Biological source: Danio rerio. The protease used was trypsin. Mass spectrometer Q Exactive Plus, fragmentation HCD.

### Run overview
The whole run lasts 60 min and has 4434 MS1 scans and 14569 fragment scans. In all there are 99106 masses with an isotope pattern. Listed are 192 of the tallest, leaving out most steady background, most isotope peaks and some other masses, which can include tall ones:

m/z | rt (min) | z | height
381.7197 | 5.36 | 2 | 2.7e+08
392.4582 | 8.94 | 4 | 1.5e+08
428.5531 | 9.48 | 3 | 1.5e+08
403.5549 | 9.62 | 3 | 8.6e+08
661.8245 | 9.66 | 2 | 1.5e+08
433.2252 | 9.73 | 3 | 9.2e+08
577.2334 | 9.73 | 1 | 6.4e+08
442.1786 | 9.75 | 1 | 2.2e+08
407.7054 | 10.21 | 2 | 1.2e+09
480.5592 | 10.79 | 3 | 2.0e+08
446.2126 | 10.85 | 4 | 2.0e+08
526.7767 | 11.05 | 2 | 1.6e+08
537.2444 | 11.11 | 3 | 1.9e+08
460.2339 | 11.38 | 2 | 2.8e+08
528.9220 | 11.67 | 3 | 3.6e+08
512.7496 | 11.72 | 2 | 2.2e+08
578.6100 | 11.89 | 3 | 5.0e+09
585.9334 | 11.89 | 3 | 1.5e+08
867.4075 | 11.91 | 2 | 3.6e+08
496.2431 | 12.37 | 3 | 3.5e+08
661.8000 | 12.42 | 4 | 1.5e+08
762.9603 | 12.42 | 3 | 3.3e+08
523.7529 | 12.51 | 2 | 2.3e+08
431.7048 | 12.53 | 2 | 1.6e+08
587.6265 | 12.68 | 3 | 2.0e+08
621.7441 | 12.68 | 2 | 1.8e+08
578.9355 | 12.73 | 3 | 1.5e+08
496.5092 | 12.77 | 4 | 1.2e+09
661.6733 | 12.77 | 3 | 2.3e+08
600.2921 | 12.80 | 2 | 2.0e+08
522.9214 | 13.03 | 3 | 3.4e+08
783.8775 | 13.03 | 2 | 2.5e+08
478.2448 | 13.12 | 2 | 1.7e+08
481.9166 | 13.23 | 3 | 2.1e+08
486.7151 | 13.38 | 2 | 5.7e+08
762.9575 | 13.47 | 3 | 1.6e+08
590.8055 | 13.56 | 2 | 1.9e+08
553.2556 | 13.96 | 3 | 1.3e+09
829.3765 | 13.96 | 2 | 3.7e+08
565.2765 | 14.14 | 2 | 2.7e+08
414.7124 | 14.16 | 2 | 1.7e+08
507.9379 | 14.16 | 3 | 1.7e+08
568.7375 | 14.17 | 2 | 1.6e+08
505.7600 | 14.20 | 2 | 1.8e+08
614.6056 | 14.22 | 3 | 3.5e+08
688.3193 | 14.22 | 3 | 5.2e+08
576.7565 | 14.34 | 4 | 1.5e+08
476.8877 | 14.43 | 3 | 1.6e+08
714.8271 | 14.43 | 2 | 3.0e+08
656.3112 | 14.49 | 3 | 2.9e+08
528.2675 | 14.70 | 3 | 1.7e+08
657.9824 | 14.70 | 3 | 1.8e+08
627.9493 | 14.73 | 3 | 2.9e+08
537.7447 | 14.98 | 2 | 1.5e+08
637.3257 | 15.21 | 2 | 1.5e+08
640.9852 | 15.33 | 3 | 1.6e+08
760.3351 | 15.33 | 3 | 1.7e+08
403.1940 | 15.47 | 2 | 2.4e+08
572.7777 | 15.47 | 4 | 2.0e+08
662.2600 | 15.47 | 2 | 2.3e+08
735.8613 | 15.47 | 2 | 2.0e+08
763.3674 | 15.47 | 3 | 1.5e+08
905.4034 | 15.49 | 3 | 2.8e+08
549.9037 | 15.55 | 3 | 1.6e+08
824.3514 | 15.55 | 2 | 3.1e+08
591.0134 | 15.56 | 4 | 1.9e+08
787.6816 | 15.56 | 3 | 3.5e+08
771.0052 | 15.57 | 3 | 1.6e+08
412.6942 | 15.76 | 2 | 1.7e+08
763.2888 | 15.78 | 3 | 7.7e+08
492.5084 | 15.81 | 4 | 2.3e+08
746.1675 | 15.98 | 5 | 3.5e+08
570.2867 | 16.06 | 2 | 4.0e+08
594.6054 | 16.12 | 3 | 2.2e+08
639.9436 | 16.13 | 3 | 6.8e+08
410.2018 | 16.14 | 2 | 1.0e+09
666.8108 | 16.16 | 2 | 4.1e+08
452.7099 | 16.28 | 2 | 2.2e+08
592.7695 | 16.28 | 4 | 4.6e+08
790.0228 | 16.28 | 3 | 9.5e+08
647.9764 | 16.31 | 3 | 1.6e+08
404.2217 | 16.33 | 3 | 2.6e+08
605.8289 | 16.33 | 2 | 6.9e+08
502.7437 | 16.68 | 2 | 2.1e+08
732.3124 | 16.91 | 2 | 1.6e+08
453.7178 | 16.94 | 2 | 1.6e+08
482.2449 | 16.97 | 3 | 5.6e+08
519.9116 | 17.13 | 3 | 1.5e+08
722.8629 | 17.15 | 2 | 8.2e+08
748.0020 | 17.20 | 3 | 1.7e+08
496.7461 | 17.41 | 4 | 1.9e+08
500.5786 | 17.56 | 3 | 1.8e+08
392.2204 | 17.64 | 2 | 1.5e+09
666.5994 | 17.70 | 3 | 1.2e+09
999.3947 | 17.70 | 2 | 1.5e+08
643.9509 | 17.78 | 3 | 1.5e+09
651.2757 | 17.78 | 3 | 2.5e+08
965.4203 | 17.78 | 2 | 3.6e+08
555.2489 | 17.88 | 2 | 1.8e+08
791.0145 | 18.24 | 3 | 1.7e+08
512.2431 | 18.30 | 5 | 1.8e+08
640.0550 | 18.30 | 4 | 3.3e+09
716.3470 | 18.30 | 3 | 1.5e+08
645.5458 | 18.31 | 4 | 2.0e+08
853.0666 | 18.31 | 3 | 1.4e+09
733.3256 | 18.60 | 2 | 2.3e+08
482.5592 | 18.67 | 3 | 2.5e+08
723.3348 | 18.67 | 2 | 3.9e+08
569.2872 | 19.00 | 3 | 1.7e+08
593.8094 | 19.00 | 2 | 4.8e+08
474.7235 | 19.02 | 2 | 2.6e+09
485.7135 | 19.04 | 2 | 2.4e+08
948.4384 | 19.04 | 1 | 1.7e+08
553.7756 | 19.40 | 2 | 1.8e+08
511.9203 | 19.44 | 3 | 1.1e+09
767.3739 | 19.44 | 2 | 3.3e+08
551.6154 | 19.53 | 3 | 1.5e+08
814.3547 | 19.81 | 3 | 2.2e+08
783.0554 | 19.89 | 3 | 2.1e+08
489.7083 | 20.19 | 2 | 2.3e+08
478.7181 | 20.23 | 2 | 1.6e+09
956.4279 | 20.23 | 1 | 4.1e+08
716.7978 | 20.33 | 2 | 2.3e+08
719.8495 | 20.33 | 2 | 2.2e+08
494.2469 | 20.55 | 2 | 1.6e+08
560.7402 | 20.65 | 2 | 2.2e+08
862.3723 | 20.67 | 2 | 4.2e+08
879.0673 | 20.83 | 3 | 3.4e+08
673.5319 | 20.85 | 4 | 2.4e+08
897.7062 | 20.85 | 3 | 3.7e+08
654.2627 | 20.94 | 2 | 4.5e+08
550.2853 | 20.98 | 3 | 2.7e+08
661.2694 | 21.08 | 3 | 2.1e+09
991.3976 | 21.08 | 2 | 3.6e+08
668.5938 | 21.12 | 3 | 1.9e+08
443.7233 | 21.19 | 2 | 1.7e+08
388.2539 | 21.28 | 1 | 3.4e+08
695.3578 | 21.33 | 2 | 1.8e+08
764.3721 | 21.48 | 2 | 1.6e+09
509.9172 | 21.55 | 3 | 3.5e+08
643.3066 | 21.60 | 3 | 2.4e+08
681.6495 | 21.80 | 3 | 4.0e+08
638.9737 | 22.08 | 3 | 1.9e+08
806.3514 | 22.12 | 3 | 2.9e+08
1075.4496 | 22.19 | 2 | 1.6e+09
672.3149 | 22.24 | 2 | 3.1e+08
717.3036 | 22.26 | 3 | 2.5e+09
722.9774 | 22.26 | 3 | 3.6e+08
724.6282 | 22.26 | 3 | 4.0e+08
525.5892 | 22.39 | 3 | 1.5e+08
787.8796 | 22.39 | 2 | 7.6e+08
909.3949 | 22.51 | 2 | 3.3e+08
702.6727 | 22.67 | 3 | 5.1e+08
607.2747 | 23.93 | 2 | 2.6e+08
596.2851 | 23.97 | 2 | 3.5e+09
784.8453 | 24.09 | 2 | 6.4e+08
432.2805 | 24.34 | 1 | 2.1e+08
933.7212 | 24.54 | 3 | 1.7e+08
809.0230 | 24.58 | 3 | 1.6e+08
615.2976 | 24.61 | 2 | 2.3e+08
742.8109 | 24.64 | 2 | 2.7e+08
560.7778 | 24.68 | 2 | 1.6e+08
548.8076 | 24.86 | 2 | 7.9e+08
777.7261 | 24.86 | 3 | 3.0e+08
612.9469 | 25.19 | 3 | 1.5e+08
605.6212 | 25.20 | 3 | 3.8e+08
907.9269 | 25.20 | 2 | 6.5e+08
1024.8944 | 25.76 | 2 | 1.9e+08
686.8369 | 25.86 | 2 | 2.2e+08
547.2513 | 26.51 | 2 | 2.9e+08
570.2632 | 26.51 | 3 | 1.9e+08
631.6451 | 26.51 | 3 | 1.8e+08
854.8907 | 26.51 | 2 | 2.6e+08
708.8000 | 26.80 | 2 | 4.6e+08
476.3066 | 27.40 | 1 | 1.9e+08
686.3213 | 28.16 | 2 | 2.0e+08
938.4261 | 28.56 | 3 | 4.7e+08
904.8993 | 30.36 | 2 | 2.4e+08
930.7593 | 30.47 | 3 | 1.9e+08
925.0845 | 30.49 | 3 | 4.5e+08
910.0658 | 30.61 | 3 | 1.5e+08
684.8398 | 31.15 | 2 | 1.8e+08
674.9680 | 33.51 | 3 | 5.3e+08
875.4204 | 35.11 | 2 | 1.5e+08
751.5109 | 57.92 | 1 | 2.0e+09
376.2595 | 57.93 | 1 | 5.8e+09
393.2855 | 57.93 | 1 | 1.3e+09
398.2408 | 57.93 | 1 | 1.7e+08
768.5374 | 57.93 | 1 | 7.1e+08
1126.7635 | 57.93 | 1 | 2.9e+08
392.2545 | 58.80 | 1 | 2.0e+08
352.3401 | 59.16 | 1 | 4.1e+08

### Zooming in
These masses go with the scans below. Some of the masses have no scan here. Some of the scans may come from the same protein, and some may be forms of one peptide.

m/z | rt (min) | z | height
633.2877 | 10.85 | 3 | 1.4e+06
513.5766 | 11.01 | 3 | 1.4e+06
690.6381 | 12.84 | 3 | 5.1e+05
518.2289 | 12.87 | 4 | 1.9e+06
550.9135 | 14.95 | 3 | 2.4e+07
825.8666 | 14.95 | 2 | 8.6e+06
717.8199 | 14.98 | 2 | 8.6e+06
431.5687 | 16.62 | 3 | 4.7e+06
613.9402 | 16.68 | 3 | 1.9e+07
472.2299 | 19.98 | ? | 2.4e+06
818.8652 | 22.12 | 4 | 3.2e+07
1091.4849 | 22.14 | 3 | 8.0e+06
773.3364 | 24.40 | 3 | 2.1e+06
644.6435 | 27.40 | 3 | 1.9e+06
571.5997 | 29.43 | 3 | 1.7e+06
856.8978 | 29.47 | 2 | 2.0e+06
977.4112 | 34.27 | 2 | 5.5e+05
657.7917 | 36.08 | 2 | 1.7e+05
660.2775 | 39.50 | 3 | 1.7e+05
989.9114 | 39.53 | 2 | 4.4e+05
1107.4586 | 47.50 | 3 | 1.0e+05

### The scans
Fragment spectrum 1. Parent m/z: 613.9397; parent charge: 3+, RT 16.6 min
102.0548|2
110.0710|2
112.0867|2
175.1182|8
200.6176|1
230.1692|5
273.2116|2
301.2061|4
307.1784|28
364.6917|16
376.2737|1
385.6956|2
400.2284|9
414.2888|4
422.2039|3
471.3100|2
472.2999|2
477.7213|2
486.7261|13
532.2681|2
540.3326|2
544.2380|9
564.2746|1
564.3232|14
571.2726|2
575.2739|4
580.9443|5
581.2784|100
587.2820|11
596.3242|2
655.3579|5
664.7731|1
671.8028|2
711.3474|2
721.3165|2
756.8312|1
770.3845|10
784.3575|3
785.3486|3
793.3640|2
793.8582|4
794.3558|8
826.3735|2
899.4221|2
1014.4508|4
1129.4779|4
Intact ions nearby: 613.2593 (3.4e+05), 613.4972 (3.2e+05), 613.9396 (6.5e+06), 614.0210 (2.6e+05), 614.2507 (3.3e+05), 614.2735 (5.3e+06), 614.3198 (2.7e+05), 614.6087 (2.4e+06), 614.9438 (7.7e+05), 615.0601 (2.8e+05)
Peptide call: [TMT6plex]-AVAS[Phospho]GLGGY[Phospho]M[Oxidation]QPGAR
Conf.: 40%
Other candidates: none found
From: Tuftelin-interacting protein 11 (tfip11, Q6DI35), if the peptide is right
Peaks accounted for: parent-H3PO4+++ at 581.2784, y4 at 400.2284, y1 at 175.1182, tag ion at 230.1692, b1 at 301.2061, y14-H3PO4++ at 721.3165, R-NH3 immonium at 112.0867, a1 at 273.2116, b4-H3PO4 at 540.3326, b3 at 471.3100, y4++ at 200.6176

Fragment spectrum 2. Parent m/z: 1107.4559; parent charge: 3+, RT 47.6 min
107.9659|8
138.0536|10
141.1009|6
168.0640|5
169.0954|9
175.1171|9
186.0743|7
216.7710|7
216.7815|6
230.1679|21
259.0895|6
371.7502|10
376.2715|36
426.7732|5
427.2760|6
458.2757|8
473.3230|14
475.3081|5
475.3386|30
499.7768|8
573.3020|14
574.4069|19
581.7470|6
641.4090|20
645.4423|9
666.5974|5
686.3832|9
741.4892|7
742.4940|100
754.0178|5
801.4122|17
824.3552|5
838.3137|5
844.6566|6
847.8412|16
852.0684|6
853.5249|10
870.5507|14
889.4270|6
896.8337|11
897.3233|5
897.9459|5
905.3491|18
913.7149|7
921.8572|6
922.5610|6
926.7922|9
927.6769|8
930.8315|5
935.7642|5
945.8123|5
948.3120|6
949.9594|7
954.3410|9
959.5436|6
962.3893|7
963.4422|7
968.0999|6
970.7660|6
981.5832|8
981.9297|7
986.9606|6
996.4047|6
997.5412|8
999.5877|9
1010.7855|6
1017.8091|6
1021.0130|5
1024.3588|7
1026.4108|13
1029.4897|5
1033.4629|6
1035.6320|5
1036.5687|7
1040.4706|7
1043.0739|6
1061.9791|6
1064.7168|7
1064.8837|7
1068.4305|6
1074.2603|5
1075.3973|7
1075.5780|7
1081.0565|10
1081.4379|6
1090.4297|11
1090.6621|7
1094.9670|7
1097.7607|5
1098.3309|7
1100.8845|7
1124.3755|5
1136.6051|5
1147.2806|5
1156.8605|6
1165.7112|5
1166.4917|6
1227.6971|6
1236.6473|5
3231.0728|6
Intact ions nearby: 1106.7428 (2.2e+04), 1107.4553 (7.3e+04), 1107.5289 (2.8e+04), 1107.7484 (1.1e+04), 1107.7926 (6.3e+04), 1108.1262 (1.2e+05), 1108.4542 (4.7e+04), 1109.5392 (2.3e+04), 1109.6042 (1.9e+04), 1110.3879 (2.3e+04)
Peptide call: not identified

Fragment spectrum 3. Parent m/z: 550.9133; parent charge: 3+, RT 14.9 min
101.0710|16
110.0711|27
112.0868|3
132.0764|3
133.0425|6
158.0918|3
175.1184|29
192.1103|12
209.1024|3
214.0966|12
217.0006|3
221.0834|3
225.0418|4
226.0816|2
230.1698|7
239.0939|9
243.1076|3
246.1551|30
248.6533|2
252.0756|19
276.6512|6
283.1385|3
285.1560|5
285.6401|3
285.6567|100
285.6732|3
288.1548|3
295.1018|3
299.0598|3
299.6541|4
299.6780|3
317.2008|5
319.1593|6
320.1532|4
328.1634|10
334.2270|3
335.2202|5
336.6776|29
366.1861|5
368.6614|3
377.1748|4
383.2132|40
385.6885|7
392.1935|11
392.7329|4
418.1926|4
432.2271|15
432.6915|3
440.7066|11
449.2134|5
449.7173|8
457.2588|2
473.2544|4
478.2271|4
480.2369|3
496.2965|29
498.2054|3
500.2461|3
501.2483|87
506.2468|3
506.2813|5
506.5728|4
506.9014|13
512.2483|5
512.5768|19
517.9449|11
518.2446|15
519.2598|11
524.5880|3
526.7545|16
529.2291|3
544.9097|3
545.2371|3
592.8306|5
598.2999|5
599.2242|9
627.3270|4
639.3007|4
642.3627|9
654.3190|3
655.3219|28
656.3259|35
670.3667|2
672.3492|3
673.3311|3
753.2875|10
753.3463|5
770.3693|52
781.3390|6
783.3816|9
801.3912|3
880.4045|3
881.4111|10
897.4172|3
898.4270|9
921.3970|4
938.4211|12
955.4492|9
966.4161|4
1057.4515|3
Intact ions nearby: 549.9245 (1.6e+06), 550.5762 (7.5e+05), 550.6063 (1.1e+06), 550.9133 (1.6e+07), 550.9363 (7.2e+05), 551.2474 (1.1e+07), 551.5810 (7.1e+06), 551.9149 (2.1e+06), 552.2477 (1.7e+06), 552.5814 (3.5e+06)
Peptide call: [TMT6plex]-SDS[Phospho]PGQNC[Carbamidomethyl]LHAR
Conf.: 99%
Other candidates: none found
From: Adiponectin receptor protein 2 isoform X1 (adipor2, A0AC58J798)
Peaks accounted for: b3-H3PO4 at 501.2483, y6 at 770.3693, y3 at 383.2132, y5 at 656.3259, y2 at 246.1551, y4 at 496.2965, y1 at 175.1184, b5-H3PO4 at 655.3219, H immonium at 110.0711, Q immonium at 101.0710, y9++ at 526.7545, b2 at 432.2271, y3++ at 192.1103, y8-NH3 at 938.4211, y8 at 955.4492, b3 at 599.2242, y7 at 898.4270, b6-H3PO4 at 783.3816, y7++ at 449.7173, tag ion at 230.1698, y6++ at 385.6885, C(cam) immonium at 133.0425, y6-NH3 at 753.3463, y3-NH3 at 366.1861, b1 at 317.2008, b4-H3PO4 at 598.2999, y5-NH3 at 639.3007, y6-NH3++ at 377.1748, y5-NH3++ at 320.1532, y8++ at 478.2271, b7-H3PO4 at 897.4172, internal PGQ at 283.1385, R-NH3 immonium at 112.0868, internal HA at 209.1024, y1-NH3 at 158.0918, internal QN at 243.1076, parent-H2O+++ at 544.9097, parent-NH3+++ at 545.2371, b8-H3PO4 at 1057.4515, y4++ at 248.6533

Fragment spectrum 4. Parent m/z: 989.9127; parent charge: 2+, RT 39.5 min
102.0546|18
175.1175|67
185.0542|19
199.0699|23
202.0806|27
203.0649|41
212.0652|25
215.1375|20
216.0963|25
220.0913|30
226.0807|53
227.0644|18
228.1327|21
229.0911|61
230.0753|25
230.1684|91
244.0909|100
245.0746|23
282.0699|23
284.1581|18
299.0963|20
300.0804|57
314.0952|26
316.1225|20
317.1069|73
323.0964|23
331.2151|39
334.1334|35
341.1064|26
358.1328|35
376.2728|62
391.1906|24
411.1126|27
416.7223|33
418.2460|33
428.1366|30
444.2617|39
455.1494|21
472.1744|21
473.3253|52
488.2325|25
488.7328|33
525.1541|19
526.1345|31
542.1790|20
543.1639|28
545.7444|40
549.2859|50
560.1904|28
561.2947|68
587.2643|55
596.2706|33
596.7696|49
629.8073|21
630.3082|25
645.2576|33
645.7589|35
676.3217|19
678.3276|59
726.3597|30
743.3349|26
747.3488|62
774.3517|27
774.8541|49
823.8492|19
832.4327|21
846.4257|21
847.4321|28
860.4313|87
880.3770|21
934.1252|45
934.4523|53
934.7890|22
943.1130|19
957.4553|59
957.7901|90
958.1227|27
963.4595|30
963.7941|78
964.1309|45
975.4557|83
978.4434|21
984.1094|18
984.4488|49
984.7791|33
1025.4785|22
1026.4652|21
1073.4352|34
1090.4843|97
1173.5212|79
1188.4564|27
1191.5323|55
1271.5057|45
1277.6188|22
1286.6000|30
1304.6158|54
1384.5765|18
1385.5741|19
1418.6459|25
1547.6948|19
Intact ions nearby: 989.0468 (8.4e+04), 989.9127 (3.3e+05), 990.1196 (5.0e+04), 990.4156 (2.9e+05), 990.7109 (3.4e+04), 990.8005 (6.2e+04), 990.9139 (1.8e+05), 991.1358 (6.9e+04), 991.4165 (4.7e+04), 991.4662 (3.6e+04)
Peptide call: [TMT6plex]-TSMES[Phospho]LDDTLNENNS
Conf.: 99%
Other candidates: none found
From: Uncharacterized protein si:dkey-27h10.2 isoform X1 (si:dkey-27h10.2, A0A8M9Q8I1)
Peaks accounted for: b8-H3PO4 at 1090.4843, tag ion at 230.1684, b6-H3PO4 at 860.4313, b7-H3PO4 at 975.4557, y3-NH3 at 317.1069, b5-H3PO4 at 747.3488, b4 at 678.3276, b9-H3PO4 at 1191.5323, b10-H3PO4 at 1304.6158, b3 at 549.2859, b9-H2O at 1271.5057, y2-NH3 at 203.0649, b1 at 331.2151, y3 at 334.1334, internal NEN at 358.1328, b7 at 1073.4352, b2 at 418.2460, y2 at 220.0913, y5-NH3 at 560.1904, b8 at 1188.4564, y2-H2O at 202.0806, b11-H3PO4 at 1418.6459, internal NENN at 472.1744, y3-H2O at 316.1225, b10-H2O isotope at 1385.5741, b12-H3PO4 at 1547.6948, internal ES[Phospho]LD at 525.1541, b10-H2O at 1384.5765, E immonium at 102.0546

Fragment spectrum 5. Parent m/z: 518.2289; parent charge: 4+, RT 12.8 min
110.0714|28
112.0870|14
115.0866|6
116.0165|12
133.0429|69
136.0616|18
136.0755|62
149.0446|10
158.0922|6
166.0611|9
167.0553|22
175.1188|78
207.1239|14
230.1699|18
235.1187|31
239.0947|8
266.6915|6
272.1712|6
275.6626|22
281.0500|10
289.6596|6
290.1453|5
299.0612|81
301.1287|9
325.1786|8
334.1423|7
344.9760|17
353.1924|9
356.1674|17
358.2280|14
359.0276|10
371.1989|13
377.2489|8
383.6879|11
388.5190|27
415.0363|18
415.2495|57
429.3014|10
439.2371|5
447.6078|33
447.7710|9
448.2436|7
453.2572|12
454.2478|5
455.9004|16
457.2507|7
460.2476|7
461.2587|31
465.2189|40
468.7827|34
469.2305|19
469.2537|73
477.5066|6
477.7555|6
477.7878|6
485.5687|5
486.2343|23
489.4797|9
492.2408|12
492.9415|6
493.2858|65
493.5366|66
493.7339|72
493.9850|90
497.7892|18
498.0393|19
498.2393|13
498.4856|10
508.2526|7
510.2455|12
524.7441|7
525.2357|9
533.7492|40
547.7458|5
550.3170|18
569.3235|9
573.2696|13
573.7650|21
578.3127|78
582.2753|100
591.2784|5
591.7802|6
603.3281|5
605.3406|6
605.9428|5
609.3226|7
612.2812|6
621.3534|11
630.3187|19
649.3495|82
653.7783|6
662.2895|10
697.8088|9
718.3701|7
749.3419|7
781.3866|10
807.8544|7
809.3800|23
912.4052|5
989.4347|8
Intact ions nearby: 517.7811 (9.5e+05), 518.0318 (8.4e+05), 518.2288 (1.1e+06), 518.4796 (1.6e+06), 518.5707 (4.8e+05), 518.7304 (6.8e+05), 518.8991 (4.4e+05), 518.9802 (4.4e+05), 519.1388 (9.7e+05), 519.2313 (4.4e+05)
Peptide call: [TMT6plex]-QGYAC[Carbamidomethyl]PHYHNS[Phospho]RDR
Conf.: 99%
Other candidates: none found
From: E3 ubiquitin-protein ligase UNKL isoform X1 (unkl, E7FC88)
Peaks accounted for: y9-H3PO4++ at 582.2753, parent-H3PO4++++ isotope at 493.9850, b4 at 649.3495, b3 at 578.3127, y1 at 175.1188, parent-H3PO4++++ at 493.7339, C(cam) immonium at 133.0429, Y immonium at 136.0755, b2 at 415.2495, y8-H3PO4++ at 533.7492, y7-H3PO4++ at 465.2189, H immonium at 110.0714, b5 at 809.3800, tag ion at 230.1699, a3 at 550.3170, R-NH3 immonium at 112.0870, b1 at 358.2280, y6-H3PO4++ at 383.6879, a4 at 621.3534, y10-H3PO4++ at 662.2895, a5 at 781.3866, y11-H3PO4++ at 697.8088, y13-H3PO4++ at 807.8544, y1-NH3 at 158.0922, y2 at 290.1453

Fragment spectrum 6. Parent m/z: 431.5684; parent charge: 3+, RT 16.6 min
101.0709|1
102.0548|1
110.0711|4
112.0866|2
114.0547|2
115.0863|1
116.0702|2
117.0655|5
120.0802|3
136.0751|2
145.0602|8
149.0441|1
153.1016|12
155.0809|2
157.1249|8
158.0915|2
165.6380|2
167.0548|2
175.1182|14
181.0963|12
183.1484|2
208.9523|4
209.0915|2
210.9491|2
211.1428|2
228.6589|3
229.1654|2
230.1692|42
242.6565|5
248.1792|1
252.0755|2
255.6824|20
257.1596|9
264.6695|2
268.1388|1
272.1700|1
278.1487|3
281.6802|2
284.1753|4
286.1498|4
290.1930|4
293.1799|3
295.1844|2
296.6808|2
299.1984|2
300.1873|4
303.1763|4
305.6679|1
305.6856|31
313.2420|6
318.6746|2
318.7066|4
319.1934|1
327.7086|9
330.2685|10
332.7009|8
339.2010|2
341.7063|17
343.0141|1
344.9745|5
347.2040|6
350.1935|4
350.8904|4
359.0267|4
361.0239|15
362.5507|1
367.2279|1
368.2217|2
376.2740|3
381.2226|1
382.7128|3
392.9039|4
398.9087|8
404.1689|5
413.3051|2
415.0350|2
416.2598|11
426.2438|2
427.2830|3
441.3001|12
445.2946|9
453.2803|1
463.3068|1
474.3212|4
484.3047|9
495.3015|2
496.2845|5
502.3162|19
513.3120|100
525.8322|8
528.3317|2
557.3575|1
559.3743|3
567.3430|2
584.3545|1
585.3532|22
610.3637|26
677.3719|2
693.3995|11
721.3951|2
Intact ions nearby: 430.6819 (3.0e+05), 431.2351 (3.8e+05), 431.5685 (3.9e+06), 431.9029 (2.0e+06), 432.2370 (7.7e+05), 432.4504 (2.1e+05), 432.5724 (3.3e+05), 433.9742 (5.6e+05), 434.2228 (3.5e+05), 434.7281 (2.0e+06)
Peptide call: not identified

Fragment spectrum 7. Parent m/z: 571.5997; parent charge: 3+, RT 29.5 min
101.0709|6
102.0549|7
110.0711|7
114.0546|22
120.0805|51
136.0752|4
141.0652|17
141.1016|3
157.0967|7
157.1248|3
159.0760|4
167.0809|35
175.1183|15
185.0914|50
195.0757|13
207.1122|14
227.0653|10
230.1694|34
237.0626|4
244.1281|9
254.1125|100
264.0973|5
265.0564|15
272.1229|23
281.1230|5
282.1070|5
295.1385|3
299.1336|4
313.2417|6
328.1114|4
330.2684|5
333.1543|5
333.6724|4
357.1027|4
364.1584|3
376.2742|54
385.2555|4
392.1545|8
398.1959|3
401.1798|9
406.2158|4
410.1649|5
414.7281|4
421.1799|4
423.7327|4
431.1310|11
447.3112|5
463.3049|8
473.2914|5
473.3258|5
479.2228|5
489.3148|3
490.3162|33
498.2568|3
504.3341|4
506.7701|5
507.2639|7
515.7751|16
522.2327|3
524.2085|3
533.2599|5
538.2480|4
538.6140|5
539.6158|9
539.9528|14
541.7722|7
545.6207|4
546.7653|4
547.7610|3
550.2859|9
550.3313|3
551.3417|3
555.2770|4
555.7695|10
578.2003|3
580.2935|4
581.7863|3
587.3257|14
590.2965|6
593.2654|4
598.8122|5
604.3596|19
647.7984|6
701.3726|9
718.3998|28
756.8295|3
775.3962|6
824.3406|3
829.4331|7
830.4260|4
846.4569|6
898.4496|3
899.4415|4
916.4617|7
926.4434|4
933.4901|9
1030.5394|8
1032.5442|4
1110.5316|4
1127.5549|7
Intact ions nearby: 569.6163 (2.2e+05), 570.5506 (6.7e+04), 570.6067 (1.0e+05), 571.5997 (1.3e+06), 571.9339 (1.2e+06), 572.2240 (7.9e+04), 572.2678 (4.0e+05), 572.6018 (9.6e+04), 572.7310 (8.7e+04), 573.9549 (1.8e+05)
Peptide call: [Acetyl]-AASFPS[Phospho]PSQNNNK[TMT6plex]
Conf.: 99%
Other candidates: none found
From: Cyclin-T1 isoform X1 (ccnt1, A0A8M2B9H0)
Peaks accounted for: b3-H2O at 254.1125, y1 at 376.2742, F immonium at 120.0805, b2 at 185.0914, b2-H2O at 167.0809, tag ion at 230.1694, y2 at 490.3162, y4 at 718.3998, b3 at 272.1229, b1 at 114.0546, y3 at 604.3596, internal AS-H2O at 141.0652, y7++ at 515.7751, internal PS[Phospho] at 265.0564, y6 at 933.4901, a3 at 244.1281, b4-H2O at 401.1798, y4-NH3 at 701.3726, y8-H3PO4++ at 550.2859, y7 at 1030.5394, y5-NH3 at 829.4331, y7-NH3++ at 507.2639, a2 at 157.0967, y6-NH3 at 916.4617, y5 at 846.4569, y9++ at 647.7984, Q immonium at 101.0709, y9-H3PO4++ at 598.8122, y7-H2O++ at 506.7701, y2-NH3 at 473.2914, y5++ at 423.7327, internal PS[Phospho]-CO at 237.0626, internal AS at 159.0760

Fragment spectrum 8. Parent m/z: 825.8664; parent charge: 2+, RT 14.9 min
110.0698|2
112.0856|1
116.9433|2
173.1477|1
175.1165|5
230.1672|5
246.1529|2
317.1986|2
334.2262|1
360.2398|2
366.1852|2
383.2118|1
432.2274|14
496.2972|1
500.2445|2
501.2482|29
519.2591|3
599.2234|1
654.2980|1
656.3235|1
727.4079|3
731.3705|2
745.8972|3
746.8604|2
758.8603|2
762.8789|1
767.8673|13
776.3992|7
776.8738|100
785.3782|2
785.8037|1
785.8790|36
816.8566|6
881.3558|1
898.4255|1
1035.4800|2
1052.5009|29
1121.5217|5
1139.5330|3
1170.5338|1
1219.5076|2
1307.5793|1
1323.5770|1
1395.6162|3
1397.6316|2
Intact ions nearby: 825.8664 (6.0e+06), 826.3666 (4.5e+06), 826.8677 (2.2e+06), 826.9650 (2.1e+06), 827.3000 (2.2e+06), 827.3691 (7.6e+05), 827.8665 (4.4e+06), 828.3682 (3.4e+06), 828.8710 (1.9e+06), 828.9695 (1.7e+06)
Same neutral mass as scan 3, at another charge and at about the same time. Recurring here: scan 3's b2, b3, y1, y2, y3, y4, y5 and y7.
Peptide call: [TMT6plex]-SDS[Phospho]PGQNC[Carbamidomethyl]LHAR
Conf.: 99%
Other candidates: none found
From: Adiponectin receptor protein 2 isoform X1 (adipor2, A0AC58J798)
Peaks accounted for: parent-H3PO4++ at 776.8738, y9 at 1052.5009, b3-H3PO4 at 501.2482, b2 at 432.2274, parent-H2O++ at 816.8566, y10-H3PO4 at 1121.5217, tag ion at 230.1672, y1 at 175.1165, y2 at 246.1529, b1 at 317.1986, H immonium at 110.0698, y10 at 1219.5076, y9-NH3 at 1035.4800, y3-NH3 at 366.1852, y3 at 383.2118, y7 at 898.4255, R-NH3 immonium at 112.0856, b3 at 599.2234, y4 at 496.2972, y5 at 656.3235, b10-H3PO4++ at 654.2980, b9-H3PO4 at 1170.5338, b6 at 881.3558, b10-H3PO4 at 1307.5793

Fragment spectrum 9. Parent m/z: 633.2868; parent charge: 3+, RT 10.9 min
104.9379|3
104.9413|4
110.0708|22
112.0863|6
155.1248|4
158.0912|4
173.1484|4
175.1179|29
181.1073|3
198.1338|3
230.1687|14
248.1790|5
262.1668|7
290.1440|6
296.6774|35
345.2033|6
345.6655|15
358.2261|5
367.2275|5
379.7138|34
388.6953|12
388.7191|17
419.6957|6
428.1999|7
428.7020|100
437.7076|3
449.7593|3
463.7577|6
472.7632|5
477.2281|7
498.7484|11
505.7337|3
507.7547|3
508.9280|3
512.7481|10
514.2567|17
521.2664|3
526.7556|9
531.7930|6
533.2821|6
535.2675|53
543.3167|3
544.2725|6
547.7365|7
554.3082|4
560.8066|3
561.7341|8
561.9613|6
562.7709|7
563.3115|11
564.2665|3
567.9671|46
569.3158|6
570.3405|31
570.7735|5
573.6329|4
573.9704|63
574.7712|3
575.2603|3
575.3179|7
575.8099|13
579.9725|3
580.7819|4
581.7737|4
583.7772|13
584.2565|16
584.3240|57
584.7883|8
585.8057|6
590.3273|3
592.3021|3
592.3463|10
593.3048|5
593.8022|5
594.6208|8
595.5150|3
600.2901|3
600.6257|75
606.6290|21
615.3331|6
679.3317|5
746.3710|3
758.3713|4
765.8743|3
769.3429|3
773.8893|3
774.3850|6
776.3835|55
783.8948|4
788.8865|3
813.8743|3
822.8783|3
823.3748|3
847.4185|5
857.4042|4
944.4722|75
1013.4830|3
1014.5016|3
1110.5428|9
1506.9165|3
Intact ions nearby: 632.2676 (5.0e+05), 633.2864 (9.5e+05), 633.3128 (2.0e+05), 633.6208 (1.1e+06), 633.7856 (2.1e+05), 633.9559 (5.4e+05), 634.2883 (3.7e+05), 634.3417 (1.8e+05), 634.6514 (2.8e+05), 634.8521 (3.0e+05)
Peptide call: [TMT6plex]-HRS[Phospho]PS[Phospho]PAPSASSTAR
Conf.: 99%
Other candidates: none found
From: MAP7 domain-containing protein 3 (map7d3, A0A8M1QLL1)
Peaks accounted for: b5-H3PO4++ at 428.7020, y10 at 944.4722, parent-H3PO4+++ at 600.6257, y8 at 776.3835, b3-H3PO4++ at 296.6774, y1 at 175.1179, H immonium at 110.0708, b3++ at 345.6655, tag ion at 230.1687, y8++ at 388.6953, b7-H3PO4++ at 512.7481, b3-H3PO4 at 592.3463, y12-H3PO4 at 1110.5428, b7++ at 561.7341, b6-H3PO4++ at 477.2281, b2++ at 262.1668, R-NH3 immonium at 112.0863, b4-H3PO4++ at 345.2033, b1 at 367.2275, y7 at 679.3317, y9 at 847.4185, y8-H2O at 758.3713, y1-NH3 at 158.0912, y6 at 592.3021, y5 at 521.2664

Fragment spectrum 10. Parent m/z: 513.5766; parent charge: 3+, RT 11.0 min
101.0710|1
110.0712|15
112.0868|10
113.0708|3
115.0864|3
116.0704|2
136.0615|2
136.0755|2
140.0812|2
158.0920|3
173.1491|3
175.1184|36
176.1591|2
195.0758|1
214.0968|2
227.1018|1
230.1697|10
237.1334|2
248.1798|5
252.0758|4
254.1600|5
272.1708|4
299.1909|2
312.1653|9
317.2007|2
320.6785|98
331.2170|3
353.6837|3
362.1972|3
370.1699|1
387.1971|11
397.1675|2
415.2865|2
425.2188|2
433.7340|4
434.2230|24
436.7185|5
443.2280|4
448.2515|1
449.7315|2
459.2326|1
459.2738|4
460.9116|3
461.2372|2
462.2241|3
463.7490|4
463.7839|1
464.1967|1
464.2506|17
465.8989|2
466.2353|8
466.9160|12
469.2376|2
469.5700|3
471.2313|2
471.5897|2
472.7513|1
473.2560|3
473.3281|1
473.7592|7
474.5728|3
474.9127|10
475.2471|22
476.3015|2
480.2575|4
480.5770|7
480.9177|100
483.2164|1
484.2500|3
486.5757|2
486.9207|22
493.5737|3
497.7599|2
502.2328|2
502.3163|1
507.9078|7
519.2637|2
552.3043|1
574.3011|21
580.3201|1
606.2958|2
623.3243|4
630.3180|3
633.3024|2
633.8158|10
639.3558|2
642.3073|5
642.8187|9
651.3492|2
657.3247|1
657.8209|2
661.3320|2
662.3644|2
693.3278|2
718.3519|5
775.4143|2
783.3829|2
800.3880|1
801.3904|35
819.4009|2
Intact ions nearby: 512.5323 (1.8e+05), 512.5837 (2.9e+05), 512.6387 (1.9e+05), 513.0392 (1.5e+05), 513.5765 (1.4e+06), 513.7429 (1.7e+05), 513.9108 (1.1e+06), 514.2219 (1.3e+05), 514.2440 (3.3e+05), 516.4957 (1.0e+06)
Peptide call: [TMT6plex]-TQDSGT[Phospho]PRPDR
Conf.: 99%
Other candidates: none found
From: Rho guanine nucleotide exchange factor 12 isoform X1 (arhgef12b, A0A8M3ASS4)
Peaks accounted for: parent-H3PO4+++ at 480.9177, y5++ at 320.6785, y1 at 175.1184, b6-H3PO4 at 801.3904, y8-H3PO4++ at 434.2230, b3 at 574.3011, y3 at 387.1971, R-NH3 immonium at 112.0868, tag ion at 230.1697, b10-H3PO4++ at 633.8158, y5-NH3++ at 312.1653, internal PRPD at 466.2353, internal PR at 254.1600, b5 at 718.3519, y5-NH3 at 623.3243, b2 at 459.2738, y1-NH3 at 158.0920, b1 at 331.2170, y6-H3PO4++ at 362.1972, b4 at 661.3320, y3-NH3 at 370.1699, y8++ at 483.2164, Q immonium at 101.0710

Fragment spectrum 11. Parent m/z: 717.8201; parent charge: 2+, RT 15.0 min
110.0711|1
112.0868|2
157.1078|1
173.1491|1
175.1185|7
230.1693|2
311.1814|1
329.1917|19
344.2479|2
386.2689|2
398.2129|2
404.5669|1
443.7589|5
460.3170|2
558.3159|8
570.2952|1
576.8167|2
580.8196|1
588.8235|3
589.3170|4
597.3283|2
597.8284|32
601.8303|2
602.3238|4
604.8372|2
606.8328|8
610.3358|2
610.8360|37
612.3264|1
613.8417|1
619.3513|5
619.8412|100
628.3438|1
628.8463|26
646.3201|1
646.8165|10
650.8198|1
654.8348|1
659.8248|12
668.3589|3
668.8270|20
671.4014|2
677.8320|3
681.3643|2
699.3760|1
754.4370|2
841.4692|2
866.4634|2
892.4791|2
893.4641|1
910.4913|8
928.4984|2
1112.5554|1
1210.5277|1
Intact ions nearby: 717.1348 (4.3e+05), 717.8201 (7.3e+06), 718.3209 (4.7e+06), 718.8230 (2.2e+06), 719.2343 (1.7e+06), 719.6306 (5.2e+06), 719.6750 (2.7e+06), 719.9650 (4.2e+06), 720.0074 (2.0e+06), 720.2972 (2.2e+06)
Peptide call: [TMT6plex]-RGDLTS[Phospho]S[Phospho]PGR
Conf.: 60%
Other candidates: [TMT6plex]-RGDLT[Phospho]SS[Phospho]PGR (prob. 35%)
From: DNA replication licensing factor MCM2 (mcm2, A0A0R4IF65)
Peaks accounted for under the best match: parent-H3PO4++ at 668.8270, y3 at 329.1917, b3 at 558.3159, y1 at 175.1185, b1 at 386.2689, R-NH3 immonium at 112.0868, tag ion at 230.1693, b6-H3PO4 at 841.4692, y4-H3PO4 at 398.2129, b4 at 671.4014, b5-H2O at 754.4370, y3-H2O at 311.1814, y1-H2O at 157.1078

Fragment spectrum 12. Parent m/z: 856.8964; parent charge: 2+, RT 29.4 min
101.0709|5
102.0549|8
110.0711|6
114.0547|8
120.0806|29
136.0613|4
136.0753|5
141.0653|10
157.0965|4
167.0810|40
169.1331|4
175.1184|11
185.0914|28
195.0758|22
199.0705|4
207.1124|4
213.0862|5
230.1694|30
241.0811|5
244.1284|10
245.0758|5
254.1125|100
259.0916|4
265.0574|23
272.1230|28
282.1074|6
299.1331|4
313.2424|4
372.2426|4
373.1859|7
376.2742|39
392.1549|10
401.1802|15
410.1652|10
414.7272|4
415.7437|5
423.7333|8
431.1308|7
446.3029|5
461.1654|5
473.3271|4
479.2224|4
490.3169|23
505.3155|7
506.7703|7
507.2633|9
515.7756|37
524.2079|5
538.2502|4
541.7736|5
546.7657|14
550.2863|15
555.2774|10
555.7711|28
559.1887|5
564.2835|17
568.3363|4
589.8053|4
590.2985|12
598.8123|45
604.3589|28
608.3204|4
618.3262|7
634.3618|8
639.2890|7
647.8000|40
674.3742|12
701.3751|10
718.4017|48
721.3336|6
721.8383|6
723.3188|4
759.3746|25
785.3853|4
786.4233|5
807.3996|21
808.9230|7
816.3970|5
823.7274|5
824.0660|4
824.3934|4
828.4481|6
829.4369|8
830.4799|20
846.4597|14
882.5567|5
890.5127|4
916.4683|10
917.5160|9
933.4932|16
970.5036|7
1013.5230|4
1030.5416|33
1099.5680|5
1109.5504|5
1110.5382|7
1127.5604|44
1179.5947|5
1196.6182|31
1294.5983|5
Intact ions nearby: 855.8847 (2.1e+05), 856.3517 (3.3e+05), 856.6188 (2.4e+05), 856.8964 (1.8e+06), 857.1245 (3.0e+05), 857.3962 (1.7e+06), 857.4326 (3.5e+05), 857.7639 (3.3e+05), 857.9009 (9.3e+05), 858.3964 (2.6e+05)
The same neutral mass as scan 7, in a different charge state and at about the same time. Shared peaks include that scan's y2, y3, y4, y5, y6, y7, y7++ and y9++.
Peptide call: [Acetyl]-AASFPS[Phospho]PSQNNNK[TMT6plex]
Conf.: 99%
Other candidates: none found
From: Cyclin-T1 isoform X1 (ccnt1, A0A8M2B9H0)
Peaks accounted for: b3-H2O at 254.1125, y4 at 718.4017, y9-H3PO4++ at 598.8123, b2-H2O at 167.0810, y9++ at 647.8000, y1 at 376.2742, y7++ at 515.7756, y7 at 1030.5416, y9-H3PO4 at 1196.6182, tag ion at 230.1694, F immonium at 120.0806, b2 at 185.0914, b3 at 272.1230, y3 at 604.3589, internal PS[Phospho] at 265.0574, y2 at 490.3169, y6 at 933.4932, b4-H2O at 401.1802, y8-H3PO4++ at 550.2863, y5 at 846.4597, a3 at 244.1284, y4-NH3 at 701.3751, y6-NH3 at 916.4683, y7-NH3++ at 507.2633, y5-NH3 at 829.4369, b1 at 114.0547, y9-NH3++ at 639.2890, y7-H2O++ at 506.7703, y10++ isotope at 721.8383, y10++ at 721.3336, Q immonium at 101.0709, y9 at 1294.5983, y8-H3PO4 at 1099.5680, y7-NH3 at 1013.5230, a2 at 157.0965

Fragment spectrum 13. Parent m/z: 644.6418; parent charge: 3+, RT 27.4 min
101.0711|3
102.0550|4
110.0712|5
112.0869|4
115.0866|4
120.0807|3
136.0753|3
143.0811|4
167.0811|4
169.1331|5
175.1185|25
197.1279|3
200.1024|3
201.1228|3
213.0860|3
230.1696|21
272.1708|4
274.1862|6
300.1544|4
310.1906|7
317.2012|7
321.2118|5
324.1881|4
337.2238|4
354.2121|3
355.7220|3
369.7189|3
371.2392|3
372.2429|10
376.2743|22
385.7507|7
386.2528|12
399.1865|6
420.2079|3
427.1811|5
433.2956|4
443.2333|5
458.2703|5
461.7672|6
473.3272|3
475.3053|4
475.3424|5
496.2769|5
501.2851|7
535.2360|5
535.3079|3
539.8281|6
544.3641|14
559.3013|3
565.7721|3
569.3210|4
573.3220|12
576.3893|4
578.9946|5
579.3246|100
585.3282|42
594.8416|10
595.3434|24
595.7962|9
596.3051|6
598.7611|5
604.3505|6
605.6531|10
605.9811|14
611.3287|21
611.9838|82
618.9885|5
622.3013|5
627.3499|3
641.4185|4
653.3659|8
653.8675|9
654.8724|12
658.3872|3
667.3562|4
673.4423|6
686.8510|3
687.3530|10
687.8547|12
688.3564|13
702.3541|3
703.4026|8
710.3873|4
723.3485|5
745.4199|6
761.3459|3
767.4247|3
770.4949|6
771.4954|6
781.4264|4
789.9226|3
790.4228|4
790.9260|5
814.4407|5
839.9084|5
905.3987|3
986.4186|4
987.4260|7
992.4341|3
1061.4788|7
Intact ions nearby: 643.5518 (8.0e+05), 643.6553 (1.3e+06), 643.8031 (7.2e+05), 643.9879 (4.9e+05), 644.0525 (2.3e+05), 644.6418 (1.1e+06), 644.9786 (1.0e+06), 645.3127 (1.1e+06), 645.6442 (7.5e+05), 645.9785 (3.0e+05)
Peptide call: [TMT6plex]-SPSPS[Phospho]VRS[Phospho]SSLSPVR
Conf.: 60%
Other candidates: [TMT6plex]-SPS[Phospho]PSVRS[Phospho]SSLSPVR (prob. 20%); [TMT6plex]-SPSPS[Phospho]VRSS[Phospho]SLSPVR (prob. 5%)
From: P-type Cu(+) transporter (atp7a, Q4F8H5)
Peaks accounted for under the best match: parent-H3PO4+++ at 611.9838, y1 at 175.1185, tag ion at 230.1696, b3 at 501.2851, b1 at 317.2012, b7-H3PO4++ at 461.7672, y7 at 745.4199, y2 at 274.1862, y4 at 458.2703, y8-H3PO4 at 814.4407, b5-H3PO4 at 667.3562, R-NH3 immonium at 112.0869, y3-NH3 at 354.2121, y10-H3PO4++ at 535.3079, y6 at 658.3872, y3 at 371.2392

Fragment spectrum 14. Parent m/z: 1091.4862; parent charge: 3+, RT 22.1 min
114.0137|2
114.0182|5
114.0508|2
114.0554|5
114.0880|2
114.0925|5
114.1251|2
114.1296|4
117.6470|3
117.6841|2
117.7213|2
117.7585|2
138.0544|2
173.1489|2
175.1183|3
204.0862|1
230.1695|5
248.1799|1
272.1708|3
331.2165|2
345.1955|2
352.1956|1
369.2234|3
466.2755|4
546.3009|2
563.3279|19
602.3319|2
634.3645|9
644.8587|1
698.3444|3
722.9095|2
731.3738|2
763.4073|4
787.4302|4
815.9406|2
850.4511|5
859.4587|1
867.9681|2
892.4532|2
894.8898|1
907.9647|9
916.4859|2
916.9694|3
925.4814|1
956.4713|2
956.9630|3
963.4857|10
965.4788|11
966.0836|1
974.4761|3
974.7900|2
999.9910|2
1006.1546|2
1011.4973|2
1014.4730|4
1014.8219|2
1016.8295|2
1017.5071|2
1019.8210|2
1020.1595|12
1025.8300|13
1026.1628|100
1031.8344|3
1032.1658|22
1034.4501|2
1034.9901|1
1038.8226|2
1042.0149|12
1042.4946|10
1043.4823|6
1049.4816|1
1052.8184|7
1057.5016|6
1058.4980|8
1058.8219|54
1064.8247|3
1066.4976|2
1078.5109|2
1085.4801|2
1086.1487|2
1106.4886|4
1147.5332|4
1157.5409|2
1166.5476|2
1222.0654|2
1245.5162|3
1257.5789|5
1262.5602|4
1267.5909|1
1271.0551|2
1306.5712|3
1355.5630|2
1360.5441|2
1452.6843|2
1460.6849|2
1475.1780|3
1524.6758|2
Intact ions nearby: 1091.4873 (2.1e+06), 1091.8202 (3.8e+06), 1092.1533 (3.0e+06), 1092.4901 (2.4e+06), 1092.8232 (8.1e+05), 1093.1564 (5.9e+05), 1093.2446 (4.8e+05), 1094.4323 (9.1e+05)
Peptide call: [TMT6plex]-TAAEEK[TMT6plex]AEREGS[Phospho]DDS[Phospho]DAEEAPPPPR
Conf.: 99%
Other candidates: none found
From: Tuftelin-interacting protein 11 (tfip11, Q6DI35)
Peaks accounted for: parent-H3PO4+++ at 1058.8219, y5 at 563.3279, b14-H3PO4++ at 965.4788, y9 at 963.4857, y6 at 634.3645, b13-H3PO4++ at 907.9647, b12-H3PO4++ at 850.4511, tag ion at 230.1695, y11-H3PO4 at 1147.5332, y12-H3PO4 at 1262.5602, y4 at 466.2755, y7 at 763.4073, b16-H3PO4++ at 1106.4886, b14++ at 1014.4730, b10++ at 787.4302, b20-H3PO4++ at 1306.5712, y1 at 175.1183, y11 at 1245.5162, y3 at 369.2234, y2 at 272.1708, y10 at 1078.5109, y5-NH3 at 546.3009, b1 at 331.2165, b4 at 602.3319, b11++ at 815.9406, b5 at 731.3738, b9++ at 722.9095, b20++ at 1355.5630, y12 at 1360.5441, b19-H3PO4++ at 1271.0551, y8 at 892.4532, parent-H2O+++ at 1085.4801, y3-NH3 at 352.1956, b8++ at 644.8587

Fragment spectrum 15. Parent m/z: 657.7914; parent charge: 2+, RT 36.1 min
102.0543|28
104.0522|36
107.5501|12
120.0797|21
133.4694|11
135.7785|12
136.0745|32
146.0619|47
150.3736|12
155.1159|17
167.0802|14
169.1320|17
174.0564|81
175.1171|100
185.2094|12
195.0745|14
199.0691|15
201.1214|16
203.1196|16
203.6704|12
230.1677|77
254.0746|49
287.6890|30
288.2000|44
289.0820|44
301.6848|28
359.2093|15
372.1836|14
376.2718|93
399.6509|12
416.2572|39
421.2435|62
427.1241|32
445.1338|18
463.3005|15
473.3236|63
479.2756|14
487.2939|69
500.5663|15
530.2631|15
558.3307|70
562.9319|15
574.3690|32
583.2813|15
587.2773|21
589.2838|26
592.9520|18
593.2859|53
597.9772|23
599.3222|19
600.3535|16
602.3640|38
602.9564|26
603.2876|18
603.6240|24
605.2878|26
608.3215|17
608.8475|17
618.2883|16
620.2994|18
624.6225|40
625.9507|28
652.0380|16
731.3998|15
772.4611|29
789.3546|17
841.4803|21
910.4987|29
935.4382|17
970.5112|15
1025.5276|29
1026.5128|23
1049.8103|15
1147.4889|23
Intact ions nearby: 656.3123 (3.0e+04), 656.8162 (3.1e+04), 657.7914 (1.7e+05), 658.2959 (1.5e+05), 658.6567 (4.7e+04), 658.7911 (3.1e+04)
Peptide call: [Acetyl]-MDSS[Phospho]LTAAQIR
Conf.: 98%
Other candidates: none found
From: Alanine--tRNA ligase (aars1, Q1LVL3)
Peaks accounted for: y1 at 175.1171, b1 at 174.0564, y5 at 558.3307, y4 at 487.2939, y8-H3PO4++ at 421.2435, a1 at 146.0619, y2 at 288.2000, b2 at 289.0820, y3 at 416.2572, M immonium at 104.0522, y7 at 772.4611, y8-H3PO4 at 841.4803, b4-H3PO4 at 445.1338, internal TAAQ at 372.1836

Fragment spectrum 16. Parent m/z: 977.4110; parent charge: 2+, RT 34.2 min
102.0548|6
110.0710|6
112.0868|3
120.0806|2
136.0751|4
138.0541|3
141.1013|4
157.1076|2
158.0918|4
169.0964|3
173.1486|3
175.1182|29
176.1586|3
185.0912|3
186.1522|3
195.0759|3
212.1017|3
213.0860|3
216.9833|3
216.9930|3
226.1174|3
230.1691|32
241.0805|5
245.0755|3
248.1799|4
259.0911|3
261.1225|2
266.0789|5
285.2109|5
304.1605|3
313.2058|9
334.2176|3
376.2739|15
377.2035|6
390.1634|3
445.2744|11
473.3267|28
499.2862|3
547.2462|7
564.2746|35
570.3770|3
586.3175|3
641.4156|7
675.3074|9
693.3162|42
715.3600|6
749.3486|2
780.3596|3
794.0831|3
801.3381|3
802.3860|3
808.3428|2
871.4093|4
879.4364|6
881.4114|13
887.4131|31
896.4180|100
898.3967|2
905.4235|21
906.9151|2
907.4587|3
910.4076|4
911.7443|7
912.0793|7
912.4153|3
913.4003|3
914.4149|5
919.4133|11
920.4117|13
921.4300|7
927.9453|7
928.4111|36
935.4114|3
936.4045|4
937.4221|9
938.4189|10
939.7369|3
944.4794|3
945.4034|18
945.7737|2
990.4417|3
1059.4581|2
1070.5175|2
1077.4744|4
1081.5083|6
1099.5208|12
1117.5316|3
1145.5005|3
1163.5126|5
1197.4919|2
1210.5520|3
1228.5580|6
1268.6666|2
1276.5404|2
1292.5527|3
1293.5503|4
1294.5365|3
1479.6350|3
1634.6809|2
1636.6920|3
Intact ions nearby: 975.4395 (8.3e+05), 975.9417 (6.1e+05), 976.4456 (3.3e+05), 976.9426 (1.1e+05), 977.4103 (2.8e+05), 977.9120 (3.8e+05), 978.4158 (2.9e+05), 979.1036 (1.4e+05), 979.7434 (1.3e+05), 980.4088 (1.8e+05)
Peptide call: [TMT6plex]-M[Oxidation]WSESS[Phospho]LDEPYER
Conf.: 65%
Other candidates: [TMT6plex]-M[Oxidation]WSES[Phospho]SLDEPYER (prob. 30%)
From: FERM domain-containing protein 4A isoform X1 (frmd4a, A0A8M3AJF7)
Peaks accounted for under the best match: y5 at 693.3162, parent-H3PO4++ at 928.4111, y4 at 564.2746, tag ion at 230.1691, y1 at 175.1182, parent-CH4SO++ at 945.4034, y5-H2O at 675.3074, y7 at 921.4300, y4-NH3 at 547.2462, b4-CH4SO at 715.3600, b1 at 377.2035, E immonium at 102.0548, b8-H3PO4 at 1163.5126, y11-H3PO4 at 1293.5503, y9-H3PO4 at 1077.4744, Y immonium at 136.0751, y1-NH3 at 158.0918, y2 at 304.1605, y8-H3PO4 at 990.4417, b2-CH4SO at 499.2862, b6-H3PO4 at 935.4114, y12-H3PO4 at 1479.6350, b3-CH4SO at 586.3175, b9-H3PO4 at 1292.5527, internal EPY at 390.1634, b5-CH4SO at 802.3860, R-NH3 immonium at 112.0868, b8-CH4SO at 1197.4919, y6 at 808.3428, y1-H2O at 157.1076

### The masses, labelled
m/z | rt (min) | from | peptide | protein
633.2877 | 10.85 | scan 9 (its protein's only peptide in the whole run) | [TMT6plex]-HRS[Phospho]PS[Phospho]PAPSASSTAR | map7d3 (rests on one peptide)
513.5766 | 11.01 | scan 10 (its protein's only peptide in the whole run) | [TMT6plex]-TQDSGT[Phospho]PRPDR | arhgef12b (rests on one peptide)
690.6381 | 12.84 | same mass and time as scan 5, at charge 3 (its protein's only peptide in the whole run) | [TMT6plex]-QGYAC[Carbamidomethyl]PHYHNS[Phospho]RDR | unkl (rests on one peptide)
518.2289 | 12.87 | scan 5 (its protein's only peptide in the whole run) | [TMT6plex]-QGYAC[Carbamidomethyl]PHYHNS[Phospho]RDR | unkl (rests on one peptide)
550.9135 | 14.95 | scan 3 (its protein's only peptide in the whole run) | [TMT6plex]-SDS[Phospho]PGQNC[Carbamidomethyl]LHAR | adipor2 (rests on one peptide)
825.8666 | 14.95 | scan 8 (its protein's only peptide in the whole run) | [TMT6plex]-SDS[Phospho]PGQNC[Carbamidomethyl]LHAR | adipor2 (rests on one peptide)
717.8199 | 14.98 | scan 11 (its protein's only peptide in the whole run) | [TMT6plex]-RGDLTS[Phospho]S[Phospho]PGR (site uncertain) | mcm2 (rests on one peptide)
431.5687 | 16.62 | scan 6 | not assigned | -
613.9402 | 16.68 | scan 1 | [TMT6plex]-AVAS[Phospho]GLGGY[Phospho]M[Oxidation]QPGAR (only a guess) | tfip11, if the peptide is right
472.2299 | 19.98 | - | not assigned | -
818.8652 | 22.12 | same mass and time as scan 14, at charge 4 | [TMT6plex]-TAAEEK[TMT6plex]AEREGS[Phospho]DDS[Phospho]DAEEAPPPPR | tfip11
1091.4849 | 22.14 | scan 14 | [TMT6plex]-TAAEEK[TMT6plex]AEREGS[Phospho]DDS[Phospho]DAEEAPPPPR | tfip11
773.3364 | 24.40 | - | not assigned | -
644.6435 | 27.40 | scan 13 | [TMT6plex]-SPSPS[Phospho]VRS[Phospho]SSLSPVR (site uncertain) | atp7a
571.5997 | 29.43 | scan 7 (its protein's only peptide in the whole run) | [Acetyl]-AASFPS[Phospho]PSQNNNK[TMT6plex] | ccnt1 (rests on one peptide)
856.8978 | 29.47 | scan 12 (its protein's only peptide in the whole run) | [Acetyl]-AASFPS[Phospho]PSQNNNK[TMT6plex] | ccnt1 (rests on one peptide)
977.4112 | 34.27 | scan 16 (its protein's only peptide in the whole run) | [TMT6plex]-M[Oxidation]WSESS[Phospho]LDEPYER (site uncertain) | frmd4a (rests on one peptide)
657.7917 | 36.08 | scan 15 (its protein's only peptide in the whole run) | [Acetyl]-MDSS[Phospho]LTAAQIR | aars1 (rests on one peptide)
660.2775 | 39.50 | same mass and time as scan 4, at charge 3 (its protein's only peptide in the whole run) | [TMT6plex]-TSMES[Phospho]LDDTLNENNS | si:dkey-27h10.2 (rests on one peptide)
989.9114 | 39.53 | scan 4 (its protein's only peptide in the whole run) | [TMT6plex]-TSMES[Phospho]LDDTLNENNS | si:dkey-27h10.2 (rests on one peptide)
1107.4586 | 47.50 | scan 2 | not assigned | -